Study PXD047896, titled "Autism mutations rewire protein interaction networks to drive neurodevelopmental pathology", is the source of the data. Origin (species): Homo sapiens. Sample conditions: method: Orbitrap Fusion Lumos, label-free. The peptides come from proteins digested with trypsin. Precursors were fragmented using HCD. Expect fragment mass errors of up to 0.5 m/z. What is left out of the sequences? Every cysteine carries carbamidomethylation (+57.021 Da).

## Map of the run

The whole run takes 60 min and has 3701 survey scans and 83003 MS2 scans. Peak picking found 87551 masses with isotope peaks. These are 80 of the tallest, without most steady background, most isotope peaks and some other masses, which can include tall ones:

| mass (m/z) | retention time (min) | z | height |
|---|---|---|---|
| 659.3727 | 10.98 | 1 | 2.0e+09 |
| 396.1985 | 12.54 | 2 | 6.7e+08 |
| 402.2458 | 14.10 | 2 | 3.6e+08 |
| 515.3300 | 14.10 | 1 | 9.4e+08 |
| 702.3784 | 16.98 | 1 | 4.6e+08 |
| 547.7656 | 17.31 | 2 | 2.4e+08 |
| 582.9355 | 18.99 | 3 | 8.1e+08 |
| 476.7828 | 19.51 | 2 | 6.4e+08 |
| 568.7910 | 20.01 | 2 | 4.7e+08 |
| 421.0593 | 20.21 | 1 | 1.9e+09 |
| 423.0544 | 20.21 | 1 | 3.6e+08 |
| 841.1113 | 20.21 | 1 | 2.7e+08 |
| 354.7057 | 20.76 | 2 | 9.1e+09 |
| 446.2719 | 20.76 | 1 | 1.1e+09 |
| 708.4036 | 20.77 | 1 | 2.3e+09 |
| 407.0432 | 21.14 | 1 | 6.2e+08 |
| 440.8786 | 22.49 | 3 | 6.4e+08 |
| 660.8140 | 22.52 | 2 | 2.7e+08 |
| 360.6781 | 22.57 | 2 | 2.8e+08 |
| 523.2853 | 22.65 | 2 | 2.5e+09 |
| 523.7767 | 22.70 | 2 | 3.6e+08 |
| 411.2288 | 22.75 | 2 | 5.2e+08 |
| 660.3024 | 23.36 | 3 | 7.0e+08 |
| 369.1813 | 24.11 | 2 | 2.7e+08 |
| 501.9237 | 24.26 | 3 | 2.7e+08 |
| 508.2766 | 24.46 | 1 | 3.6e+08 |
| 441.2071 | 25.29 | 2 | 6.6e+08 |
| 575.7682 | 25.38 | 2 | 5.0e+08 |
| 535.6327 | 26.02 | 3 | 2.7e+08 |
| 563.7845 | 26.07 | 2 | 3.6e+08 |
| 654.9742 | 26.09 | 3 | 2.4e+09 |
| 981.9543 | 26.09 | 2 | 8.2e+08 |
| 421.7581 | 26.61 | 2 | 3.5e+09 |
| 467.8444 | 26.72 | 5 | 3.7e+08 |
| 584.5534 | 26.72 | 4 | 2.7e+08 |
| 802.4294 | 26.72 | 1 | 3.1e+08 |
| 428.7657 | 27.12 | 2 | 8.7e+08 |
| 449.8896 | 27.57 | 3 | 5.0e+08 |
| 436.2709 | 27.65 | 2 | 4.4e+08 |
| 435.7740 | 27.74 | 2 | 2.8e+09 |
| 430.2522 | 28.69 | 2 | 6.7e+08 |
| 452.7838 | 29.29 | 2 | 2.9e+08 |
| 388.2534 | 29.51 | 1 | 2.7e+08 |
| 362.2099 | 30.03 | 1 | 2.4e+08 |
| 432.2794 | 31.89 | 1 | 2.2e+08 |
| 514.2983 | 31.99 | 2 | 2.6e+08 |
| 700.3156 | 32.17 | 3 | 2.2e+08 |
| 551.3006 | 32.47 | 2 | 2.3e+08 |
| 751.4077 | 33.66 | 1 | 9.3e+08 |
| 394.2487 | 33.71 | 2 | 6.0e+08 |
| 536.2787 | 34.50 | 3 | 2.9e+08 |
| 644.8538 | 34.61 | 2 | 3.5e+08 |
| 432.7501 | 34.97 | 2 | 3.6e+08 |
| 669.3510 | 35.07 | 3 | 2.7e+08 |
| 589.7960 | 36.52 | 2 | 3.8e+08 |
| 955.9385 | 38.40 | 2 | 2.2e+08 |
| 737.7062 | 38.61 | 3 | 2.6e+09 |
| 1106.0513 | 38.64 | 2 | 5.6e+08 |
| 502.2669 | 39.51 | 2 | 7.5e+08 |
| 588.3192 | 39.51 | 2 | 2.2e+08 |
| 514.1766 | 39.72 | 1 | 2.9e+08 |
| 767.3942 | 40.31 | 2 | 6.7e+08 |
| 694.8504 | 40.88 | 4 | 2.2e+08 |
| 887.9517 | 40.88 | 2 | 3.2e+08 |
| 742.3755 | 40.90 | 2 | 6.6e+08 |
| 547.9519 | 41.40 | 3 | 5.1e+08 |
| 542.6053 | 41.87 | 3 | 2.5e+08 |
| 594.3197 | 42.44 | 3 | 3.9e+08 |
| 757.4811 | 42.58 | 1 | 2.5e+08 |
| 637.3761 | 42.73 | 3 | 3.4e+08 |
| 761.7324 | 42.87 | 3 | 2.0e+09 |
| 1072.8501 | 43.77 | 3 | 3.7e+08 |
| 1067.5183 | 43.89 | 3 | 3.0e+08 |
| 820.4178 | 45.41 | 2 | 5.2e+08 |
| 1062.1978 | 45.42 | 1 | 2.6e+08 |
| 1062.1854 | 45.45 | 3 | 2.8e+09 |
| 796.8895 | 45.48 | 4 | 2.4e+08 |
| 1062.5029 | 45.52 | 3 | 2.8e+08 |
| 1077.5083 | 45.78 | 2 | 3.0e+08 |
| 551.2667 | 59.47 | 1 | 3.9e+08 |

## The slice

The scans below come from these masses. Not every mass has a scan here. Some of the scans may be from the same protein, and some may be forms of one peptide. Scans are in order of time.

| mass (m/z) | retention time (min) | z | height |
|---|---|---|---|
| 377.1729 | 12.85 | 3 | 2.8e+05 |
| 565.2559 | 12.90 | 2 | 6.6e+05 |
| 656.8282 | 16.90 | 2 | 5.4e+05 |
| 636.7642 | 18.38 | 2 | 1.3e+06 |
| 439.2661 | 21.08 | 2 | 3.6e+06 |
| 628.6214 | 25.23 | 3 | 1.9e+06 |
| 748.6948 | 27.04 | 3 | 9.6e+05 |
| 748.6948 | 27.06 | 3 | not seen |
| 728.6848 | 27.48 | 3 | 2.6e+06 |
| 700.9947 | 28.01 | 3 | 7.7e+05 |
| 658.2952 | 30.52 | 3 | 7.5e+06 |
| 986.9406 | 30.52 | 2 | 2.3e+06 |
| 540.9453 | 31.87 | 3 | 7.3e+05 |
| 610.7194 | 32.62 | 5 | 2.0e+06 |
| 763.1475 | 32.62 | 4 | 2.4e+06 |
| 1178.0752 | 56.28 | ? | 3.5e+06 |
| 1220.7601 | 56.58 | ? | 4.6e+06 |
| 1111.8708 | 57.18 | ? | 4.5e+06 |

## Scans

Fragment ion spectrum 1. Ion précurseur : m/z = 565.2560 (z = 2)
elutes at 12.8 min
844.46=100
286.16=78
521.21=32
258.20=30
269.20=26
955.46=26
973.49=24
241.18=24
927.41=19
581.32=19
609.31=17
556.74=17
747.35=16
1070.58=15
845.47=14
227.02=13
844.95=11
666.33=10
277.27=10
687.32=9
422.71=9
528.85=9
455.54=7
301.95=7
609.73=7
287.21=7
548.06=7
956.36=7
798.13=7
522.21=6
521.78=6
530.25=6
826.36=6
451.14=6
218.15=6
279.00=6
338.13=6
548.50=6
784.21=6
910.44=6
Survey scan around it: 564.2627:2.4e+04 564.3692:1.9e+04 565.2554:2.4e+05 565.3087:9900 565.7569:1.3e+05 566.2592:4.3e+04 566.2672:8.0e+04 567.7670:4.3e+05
Call: REPPEGCER
Match confidence: almost certain, 99%
Protein: Protein FAM117B (FAM117B, Q6P1L5) (or a close relative)
Annotated peaks:
mz,ion
258.20,a2
269.20,b2-NH3
286.16,b2
422.71,y7^2+
521.21,y4
581.32,a5
609.31,b5
666.33,b6
747.35,y6
844.46,y7
927.41,a8
955.46,b8
973.49,y8

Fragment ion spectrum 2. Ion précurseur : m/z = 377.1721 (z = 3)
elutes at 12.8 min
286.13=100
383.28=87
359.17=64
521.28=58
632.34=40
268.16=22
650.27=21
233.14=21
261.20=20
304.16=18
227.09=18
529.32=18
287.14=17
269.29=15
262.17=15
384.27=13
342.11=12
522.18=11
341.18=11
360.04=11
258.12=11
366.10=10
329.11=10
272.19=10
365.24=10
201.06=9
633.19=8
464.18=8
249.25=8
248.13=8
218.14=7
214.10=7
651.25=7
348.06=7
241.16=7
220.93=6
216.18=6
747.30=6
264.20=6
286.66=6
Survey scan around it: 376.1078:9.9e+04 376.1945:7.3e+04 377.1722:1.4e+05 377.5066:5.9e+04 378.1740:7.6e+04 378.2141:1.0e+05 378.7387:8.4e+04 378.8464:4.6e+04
Same neutral mass as scan 1, in a different charge state and at about the same time. Shared peaks include scan 1's b2, y4 and y6.
Call: REPPEGCER
Match confidence: almost certain, 98%
Protein: Protein FAM117B (FAM117B, Q6P1L5) (or a close relative)
Annotated peaks:
mz,ion
258.12,a2
261.20,y4^2+
268.16,b2-H2O
286.13,b2
304.16,y2
365.24,b3-H2O or y6-H2O^2+
383.28,b3
384.27,b3 M+1
464.18,y3
521.28,y4
522.18,y4 M+1
650.27,y5
651.25,y5 M+1
747.30,y6

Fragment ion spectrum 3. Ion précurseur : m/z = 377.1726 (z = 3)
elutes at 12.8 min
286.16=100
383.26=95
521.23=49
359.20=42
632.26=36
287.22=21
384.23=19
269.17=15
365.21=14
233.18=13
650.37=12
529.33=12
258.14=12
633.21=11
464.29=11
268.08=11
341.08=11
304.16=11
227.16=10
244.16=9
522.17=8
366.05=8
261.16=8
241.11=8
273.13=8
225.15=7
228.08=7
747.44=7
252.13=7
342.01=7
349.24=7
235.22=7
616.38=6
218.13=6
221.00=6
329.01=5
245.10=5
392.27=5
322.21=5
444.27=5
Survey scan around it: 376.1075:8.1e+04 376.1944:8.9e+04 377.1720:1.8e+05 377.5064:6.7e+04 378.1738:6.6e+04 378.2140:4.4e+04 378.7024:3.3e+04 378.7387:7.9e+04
Same neutral mass as scan 1, at another charge and at about the same time. Shared peaks include that scan's b2, y4 and y6.
Call: REPPEGCER
Match confidence: almost certain, 99%
Protein: Protein FAM117B (FAM117B, Q6P1L5) (or a close relative)
Annotated peaks:
mz,ion
252.13,y4-H2O^2+
258.14,a2
261.16,y4^2+
268.08,b2-H2O
269.17,b2-NH3
286.16,b2
304.16,y2
365.21,b3-H2O or y6-H2O^2+
383.26,b3
384.23,b3 M+1
464.29,y3
521.23,y4
522.17,y4 M+1
650.37,y5
747.44,y6

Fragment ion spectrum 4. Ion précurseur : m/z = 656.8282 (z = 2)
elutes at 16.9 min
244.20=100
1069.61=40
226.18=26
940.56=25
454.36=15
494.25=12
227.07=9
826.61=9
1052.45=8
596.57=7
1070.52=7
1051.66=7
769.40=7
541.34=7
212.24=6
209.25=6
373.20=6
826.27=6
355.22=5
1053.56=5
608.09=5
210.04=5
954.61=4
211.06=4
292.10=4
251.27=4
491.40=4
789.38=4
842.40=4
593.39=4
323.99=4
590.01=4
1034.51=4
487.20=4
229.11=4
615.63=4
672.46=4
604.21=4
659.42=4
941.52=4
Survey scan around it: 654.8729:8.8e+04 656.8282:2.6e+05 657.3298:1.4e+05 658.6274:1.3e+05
Call: DKENGNNSPLPK
Match confidence: almost certain, 99%
Protein: Protein FAM117B (FAM117B, Q6P1L5)
Annotated peaks:
mz,ion
226.18,b2-H2O or y2-H2O
244.20,y2 or b2
355.22,b3-H2O
373.20,b3
454.36,y4
487.20,b4
541.34,y5
769.40,y7
826.61,y8
842.40,b8-NH3
940.56,y9
941.52,y9 M+1
1069.61,y10
1070.52,y10 M+1

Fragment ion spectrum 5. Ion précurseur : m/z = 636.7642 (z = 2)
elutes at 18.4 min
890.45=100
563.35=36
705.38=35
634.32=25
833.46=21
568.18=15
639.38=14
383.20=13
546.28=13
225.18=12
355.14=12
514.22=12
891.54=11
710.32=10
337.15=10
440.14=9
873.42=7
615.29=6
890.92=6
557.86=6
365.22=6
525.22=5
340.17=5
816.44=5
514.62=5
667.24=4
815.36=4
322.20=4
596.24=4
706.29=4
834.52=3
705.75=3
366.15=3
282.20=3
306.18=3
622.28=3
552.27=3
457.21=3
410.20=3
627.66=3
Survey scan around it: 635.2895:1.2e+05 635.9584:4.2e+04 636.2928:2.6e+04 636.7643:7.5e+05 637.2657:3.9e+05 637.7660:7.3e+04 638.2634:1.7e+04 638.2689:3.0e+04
Call: (carb)-DSHGQAAPCMR
Match confidence: highly likely, 90%
Protein: Protein FAM117B (FAM117B, Q6P1L5)
Annotated peaks:
mz,ion
306.18,y2
355.14,a3
365.22,b3-H2O
383.20,b3
440.14,b4
514.22,y9^2+
546.28,y4-NH3
557.86,y10^2+
563.35,y4
568.18,b5
622.28,b6-NH3
634.32,y5
639.38,b6
705.38,y6
710.32,b7
816.44,y7-NH3
833.46,y7
834.52,y7 M+1
873.42,y8-NH3
890.45,y8

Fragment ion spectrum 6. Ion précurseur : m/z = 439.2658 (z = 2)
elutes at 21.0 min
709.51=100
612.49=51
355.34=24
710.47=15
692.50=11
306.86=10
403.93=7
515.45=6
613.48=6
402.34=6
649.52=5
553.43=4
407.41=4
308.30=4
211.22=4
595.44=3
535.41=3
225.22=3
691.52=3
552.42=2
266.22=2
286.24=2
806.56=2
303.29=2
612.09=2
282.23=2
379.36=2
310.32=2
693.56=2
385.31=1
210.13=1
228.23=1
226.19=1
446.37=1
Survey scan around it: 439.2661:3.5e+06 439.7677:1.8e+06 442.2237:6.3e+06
Call: APPPLVQR
Match confidence: almost certain, 99%
Protein: Protein FAM117B (FAM117B, Q6P1L5)
Annotated peaks:
mz,ion
266.22,b3
286.24,y2-NH3
303.29,y2
306.86,y5^2+
355.34,y6^2+
402.34,y3
403.93,y7^2+
515.45,y4
595.44,y5-NH3
612.49,y5
613.48,y5 M+1
691.52,y6-H2O
692.50,y6-NH3
693.56,y6-NH3 M+1
709.51,y6
710.47,y6 M+1
806.56,y7

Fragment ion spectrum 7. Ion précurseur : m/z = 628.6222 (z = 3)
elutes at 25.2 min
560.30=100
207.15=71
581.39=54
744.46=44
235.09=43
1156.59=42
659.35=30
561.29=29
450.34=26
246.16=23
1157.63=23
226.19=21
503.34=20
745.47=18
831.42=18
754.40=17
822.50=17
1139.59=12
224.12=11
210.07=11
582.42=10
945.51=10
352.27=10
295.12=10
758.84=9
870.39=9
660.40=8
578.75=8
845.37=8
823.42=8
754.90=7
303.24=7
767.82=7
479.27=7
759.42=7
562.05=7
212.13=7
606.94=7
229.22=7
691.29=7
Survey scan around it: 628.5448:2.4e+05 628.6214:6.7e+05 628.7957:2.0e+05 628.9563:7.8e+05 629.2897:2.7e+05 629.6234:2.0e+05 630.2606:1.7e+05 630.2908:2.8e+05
Call: YATS(ph)PKPNNSYMFKR
Match confidence: highly likely, 95%
Protein: Protein FAM117B (FAM117B, Q6P1L5)
Annotated peaks:
mz,ion
207.15,a2
235.09,b2
303.24,y2
450.34,y3
503.34,b4
578.75,y9^2+
581.39,y4
582.42,y4 M+1
691.29,y11^2+
744.46,y5
745.47,y5 M+1
831.42,y6
945.51,y7
1139.59,y9-NH3
1156.59,y9
1157.63,y9 M+1

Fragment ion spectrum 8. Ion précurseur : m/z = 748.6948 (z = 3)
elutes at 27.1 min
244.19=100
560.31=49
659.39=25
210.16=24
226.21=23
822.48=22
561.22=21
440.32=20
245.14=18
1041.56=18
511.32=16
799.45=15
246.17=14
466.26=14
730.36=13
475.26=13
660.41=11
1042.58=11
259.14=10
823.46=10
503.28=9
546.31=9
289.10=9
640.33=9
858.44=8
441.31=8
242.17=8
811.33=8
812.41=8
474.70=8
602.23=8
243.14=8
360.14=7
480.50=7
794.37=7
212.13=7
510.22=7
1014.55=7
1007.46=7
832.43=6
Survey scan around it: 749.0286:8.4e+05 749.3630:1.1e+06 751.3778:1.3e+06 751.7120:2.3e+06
Call: (carb)-QSPFHGNHAAINQCQAPVPK
Match confidence: highly likely, 90%
Protein: Protein FAM117B (FAM117B, Q6P1L5)
Annotated peaks:
mz,ion
226.21,y2-H2O
242.17,b2-NH3
244.19,y2
259.14,b2
440.32,y4
441.31,y4 M+1
474.70,b8^2+
503.28,b4
510.22,b9^2+
511.32,y5
640.33,b5
659.39,b12^2+
799.45,y7
811.33,b7
858.44,b15-H2O^2+
1041.56,y9
1042.58,y9 M+1

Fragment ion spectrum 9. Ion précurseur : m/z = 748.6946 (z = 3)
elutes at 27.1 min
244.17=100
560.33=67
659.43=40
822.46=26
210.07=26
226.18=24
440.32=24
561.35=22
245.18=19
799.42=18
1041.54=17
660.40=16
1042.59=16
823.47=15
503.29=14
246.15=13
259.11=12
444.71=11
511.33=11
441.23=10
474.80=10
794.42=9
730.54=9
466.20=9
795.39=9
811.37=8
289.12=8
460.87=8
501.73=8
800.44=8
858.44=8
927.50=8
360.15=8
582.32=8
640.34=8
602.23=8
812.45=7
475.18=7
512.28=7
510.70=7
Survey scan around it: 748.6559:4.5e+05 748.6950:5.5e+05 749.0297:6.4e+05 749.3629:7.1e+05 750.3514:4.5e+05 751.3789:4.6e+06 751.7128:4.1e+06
The same precursor as scan 8 and at about the same time. Shared peaks include that scan's b8^2+, b9^2+, b12^2+, y2, y4, y5, y7 and y9.
Call: (carb)-QSPFHGNHAAINQCQAPVPK
Match confidence: highly likely, 90%
Protein: Protein FAM117B (FAM117B, Q6P1L5)
Annotated peaks:
mz,ion
226.18,y2-H2O
244.17,y2
259.11,b2
440.32,y4
474.80,b8^2+
503.29,b4
510.70,b9^2+
511.33,y5
640.34,b5
659.43,b12^2+
799.42,y7
800.44,y7 M+1
811.37,b7
858.44,b15-H2O^2+
927.50,y8
1041.54,y9

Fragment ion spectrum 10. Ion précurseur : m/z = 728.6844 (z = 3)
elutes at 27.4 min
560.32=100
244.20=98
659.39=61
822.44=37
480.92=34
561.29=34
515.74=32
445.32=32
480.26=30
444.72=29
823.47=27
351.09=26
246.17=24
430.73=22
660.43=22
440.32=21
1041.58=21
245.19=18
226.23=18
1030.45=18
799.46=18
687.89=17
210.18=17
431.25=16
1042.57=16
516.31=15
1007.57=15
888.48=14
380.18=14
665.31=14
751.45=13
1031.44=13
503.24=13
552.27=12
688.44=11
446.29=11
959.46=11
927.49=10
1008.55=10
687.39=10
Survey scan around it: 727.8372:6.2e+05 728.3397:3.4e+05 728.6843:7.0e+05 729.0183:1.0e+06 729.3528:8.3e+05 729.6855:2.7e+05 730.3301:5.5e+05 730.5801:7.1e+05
Relative to scan 9, this peptide measures about 60.03 Da lighter. The peaks in common include scan 9's y2, y4, y7, y8 and y9. Moved by the same mass, divided by the ion's charge: scan 9's b7 to 751.45, b8^2+ to 444.72, b9^2+ to 480.26.
Call: (pyro)-QSPFHGNHAAINQCQAPVPK
Match confidence: highly likely, 90%
Protein: Protein FAM117B (FAM117B, Q6P1L5)
Annotated peaks:
mz,ion
226.23,y2-H2O
244.20,y2
440.32,y4
444.72,b8^2+
480.26,b9^2+
515.74,b10^2+
552.27,a5
751.45,b7
799.46,y7
888.48,b8
927.49,y8
959.46,b9
1030.45,b10
1031.44,b10 M+1
1041.58,y9
1042.57,y9 M+1

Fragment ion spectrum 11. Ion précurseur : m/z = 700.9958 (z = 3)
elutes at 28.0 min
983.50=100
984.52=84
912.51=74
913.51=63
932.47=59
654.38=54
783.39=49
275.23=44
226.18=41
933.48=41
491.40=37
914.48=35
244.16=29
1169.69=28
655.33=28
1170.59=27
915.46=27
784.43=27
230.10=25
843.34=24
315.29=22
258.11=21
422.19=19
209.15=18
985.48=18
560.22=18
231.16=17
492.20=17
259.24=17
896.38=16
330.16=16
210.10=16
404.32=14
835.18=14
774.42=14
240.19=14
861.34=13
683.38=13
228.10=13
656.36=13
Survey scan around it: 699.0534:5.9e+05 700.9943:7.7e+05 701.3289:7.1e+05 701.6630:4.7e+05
Call: DKATQTESAWAEEYSEKK
Match confidence: almost certain, 99%
Protein: Protein FAM117B (FAM117B, Q6P1L5)
Annotated peaks:
mz,ion
226.18,b2-H2O
244.16,b2
275.23,y2
315.29,b3
404.32,y3
491.40,y4
560.22,b10^2+
654.38,y5
655.33,y5 M+1
774.42,b7
783.39,y6
784.43,y6 M+1
843.34,y14^2+ or b8-H2O
861.34,b8
912.51,y7
932.47,b9
933.48,b9 M+1
983.50,y8
1169.69,y9

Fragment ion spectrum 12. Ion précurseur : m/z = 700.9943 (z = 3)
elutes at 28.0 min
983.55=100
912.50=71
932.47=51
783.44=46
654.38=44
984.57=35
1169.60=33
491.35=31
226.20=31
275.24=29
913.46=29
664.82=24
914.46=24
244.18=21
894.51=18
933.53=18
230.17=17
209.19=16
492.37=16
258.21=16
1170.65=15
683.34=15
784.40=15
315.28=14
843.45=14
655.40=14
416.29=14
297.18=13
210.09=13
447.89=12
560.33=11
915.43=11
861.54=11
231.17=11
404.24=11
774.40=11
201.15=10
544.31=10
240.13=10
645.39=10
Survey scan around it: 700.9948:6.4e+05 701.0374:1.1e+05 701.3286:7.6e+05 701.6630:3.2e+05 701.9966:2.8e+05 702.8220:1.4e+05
Same precursor as scan 11 and at about the same time. Shared peaks include scan 11's y2, y3, y4, y5, y6, y7, y8 and y9.
Call: DKATQTESAWAEEYSEKK
Match confidence: almost certain, 99%
Protein: Protein FAM117B (FAM117B, Q6P1L5)
Annotated peaks:
mz,ion
226.20,b2-H2O
244.18,b2
258.21,y2-NH3
275.24,y2
297.18,b3-H2O
315.28,b3
404.24,y3
416.29,b4
491.35,y4
544.31,b5
645.39,b6
654.38,y5
655.40,y5 M+1
774.40,b7
783.44,y6
784.40,y6 M+1
843.45,y14^2+ or b8-H2O
861.54,b8
912.50,y7
913.46,y7 M+1
932.47,b9
933.53,b9 M+1
983.55,y8
984.57,y8 M+1
1169.60,y9
1170.65,y9 M+1

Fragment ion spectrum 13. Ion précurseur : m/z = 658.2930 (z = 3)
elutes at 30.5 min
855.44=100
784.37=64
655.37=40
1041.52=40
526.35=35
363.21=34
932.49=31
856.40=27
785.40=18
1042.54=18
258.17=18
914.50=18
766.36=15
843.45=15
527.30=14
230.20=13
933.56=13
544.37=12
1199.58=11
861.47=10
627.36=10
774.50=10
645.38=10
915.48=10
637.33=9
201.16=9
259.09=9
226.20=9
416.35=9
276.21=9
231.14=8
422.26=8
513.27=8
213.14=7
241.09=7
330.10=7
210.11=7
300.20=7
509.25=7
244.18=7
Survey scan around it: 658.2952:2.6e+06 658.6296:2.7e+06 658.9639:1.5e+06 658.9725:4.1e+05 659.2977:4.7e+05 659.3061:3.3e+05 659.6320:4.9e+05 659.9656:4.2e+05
Against scan 12, this peptide measures about 128.10 Da lighter. The peaks in common include that scan's b2, b4, b5, b6, b7, b8 and b9. Moved by the same mass: that scan's y3 to 276.21 (y2 here), y4 to 363.21 (y3 here), y5 to 526.35 (y4 here), y6 to 655.37 (y5 here), y7 to 784.37 (y6 here).
Call: DKATQTESAWAEEYSEK
Match confidence: highly likely, 90%
Protein: Protein FAM117B (FAM117B, Q6P1L5)
Annotated peaks:
mz,ion
226.20,b2-H2O
244.18,b2
258.17,y2-H2O
276.21,y2
363.21,y3
416.35,b4
422.26,b8-H2O^2+
509.25,y4-NH3
526.35,y4
544.37,b5
627.36,b6-H2O
637.33,y5-H2O
645.38,b6
655.37,y5
766.36,y6-H2O
774.50,b7
784.37,y6
785.40,y6 M+1
843.45,b8-H2O
855.44,y7
856.40,y7 M+1
861.47,b8
932.49,b9
933.56,b9 M+1
1041.52,y8
1042.54,y8 M+1
1199.58,y10

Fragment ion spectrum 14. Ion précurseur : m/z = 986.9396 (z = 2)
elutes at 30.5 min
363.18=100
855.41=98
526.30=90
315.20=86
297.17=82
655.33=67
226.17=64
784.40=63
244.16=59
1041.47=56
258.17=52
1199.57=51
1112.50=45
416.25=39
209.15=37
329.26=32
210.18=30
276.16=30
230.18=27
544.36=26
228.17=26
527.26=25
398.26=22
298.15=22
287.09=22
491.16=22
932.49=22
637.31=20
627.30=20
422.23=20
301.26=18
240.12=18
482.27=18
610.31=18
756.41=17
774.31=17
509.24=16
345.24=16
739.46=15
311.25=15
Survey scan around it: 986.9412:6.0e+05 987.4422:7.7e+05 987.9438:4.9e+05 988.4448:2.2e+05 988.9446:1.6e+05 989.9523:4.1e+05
The same neutral mass as scan 13, in a different charge state and at about the same time. The peaks in common include scan 13's y2, y3, y4, y5, y6, y7, y8 and y10.
Call: DKATQTESAWAEEYSEK
Match confidence: almost certain, 99%
Protein: Protein FAM117B (FAM117B, Q6P1L5)
Annotated peaks:
mz,ion
226.17,b2-H2O
244.16,b2
258.17,y2-H2O
276.16,y2
287.09,a3
297.17,b3-H2O
315.20,b3
345.24,y3-H2O
363.18,y3
398.26,b4-H2O
416.25,b4
509.24,y4-NH3
526.30,y4
544.36,b5
627.30,b6-H2O
637.31,y5-H2O
655.33,y5
756.41,b7-H2O
774.31,b7
784.40,y6
855.41,y7
932.49,b9
1041.47,y8
1112.50,y9
1199.57,y10

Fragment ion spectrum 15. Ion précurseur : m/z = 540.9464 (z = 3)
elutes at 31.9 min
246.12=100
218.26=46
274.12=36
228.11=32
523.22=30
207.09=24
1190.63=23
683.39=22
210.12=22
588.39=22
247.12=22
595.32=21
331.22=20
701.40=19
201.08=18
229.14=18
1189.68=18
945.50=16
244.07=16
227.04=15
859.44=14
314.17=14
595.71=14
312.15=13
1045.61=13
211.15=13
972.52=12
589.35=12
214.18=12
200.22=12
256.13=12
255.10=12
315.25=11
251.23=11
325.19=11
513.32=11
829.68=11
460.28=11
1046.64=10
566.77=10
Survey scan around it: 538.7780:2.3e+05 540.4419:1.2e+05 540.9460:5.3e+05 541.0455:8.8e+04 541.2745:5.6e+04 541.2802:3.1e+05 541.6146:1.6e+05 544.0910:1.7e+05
Call: SASWGSTDQLKEIAK
Match confidence: almost certain, 99%
Protein: Protein FAM117B (FAM117B, Q6P1L5)
Annotated peaks:
mz,ion
200.22,y2-H2O
201.08,y2-NH3
218.26,y2
228.11,b3-H2O
246.12,b3
314.17,y3-NH3
331.22,y3
460.28,y4
523.22,y9^2+
566.77,y10^2+
588.39,y5
595.32,y11^2+
683.39,y6-H2O
701.40,y6
1045.61,y9
1046.64,y9 M+1
1189.68,y11

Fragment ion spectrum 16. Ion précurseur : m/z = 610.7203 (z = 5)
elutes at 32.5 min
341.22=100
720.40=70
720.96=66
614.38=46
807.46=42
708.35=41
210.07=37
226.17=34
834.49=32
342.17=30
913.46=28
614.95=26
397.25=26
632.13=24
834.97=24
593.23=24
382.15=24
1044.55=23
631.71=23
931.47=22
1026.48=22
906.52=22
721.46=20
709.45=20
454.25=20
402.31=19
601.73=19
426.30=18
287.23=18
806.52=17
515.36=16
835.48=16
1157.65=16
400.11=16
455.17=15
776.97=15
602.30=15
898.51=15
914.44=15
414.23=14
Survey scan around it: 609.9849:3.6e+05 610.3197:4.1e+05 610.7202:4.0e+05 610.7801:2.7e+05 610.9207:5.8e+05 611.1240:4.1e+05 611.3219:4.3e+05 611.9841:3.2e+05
Compared with scan 6, this peptide measures about 2172.05 Da heavier. Shared peaks include scan 6's y3, y4 and y7.
Call: ETGEKEEQLIPQDIPDGHRAPPPLVQR
Match confidence: almost certain, 99%
Protein: Protein FAM117B (FAM117B, Q6P1L5)
Annotated peaks:
mz,ion
402.31,y3
515.36,y4
614.38,y11^2+
720.40,y13^2+
776.97,y14^2+
806.52,y7
834.49,y15^2+
898.51,y16^2+
913.46,b8-H2O
931.47,b8
1026.48,b9-H2O
1044.55,b9
1157.65,b10

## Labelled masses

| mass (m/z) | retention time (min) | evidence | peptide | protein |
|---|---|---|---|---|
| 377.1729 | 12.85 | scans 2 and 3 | REPPEGCER | FAM117B (or a close relative) |
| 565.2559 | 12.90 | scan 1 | REPPEGCER | FAM117B (or a close relative) |
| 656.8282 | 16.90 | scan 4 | DKENGNNSPLPK | FAM117B |
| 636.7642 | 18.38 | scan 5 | (carb)-DSHGQAAPCMR | FAM117B |
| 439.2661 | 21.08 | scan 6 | APPPLVQR | FAM117B |
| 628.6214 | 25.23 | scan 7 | YATS(ph)PKPNNSYMFKR | FAM117B |
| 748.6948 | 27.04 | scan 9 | (carb)-QSPFHGNHAAINQCQAPVPK | FAM117B |
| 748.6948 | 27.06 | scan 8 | (carb)-QSPFHGNHAAINQCQAPVPK | FAM117B |
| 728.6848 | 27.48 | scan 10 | (pyro)-QSPFHGNHAAINQCQAPVPK | FAM117B |
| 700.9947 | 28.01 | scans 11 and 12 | DKATQTESAWAEEYSEKK | FAM117B |
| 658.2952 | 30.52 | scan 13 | DKATQTESAWAEEYSEK | FAM117B |
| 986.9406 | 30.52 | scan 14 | DKATQTESAWAEEYSEK | FAM117B |
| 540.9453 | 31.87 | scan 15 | SASWGSTDQLKEIAK | FAM117B |
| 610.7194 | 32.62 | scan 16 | ETGEKEEQLIPQDIPDGHRAPPPLVQR | FAM117B |
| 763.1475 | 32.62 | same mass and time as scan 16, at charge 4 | ETGEKEEQLIPQDIPDGHRAPPPLVQR | FAM117B |
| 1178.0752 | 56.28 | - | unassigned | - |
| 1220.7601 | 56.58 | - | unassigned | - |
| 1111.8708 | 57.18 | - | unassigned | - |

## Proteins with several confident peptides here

- Scans 1, 2, 3, 4, 5, 6, 7, 8, 9, 10, 11, 12, 13, 14, 15 and 16: 10 peptides of Protein FAM117B (FAM117B, Q6P1L5). These scans cover residues 236-264, 271-285, 306-325, 359-385 and 442-476 of its 589 residues. 1 of the peptides could also come from a close relative.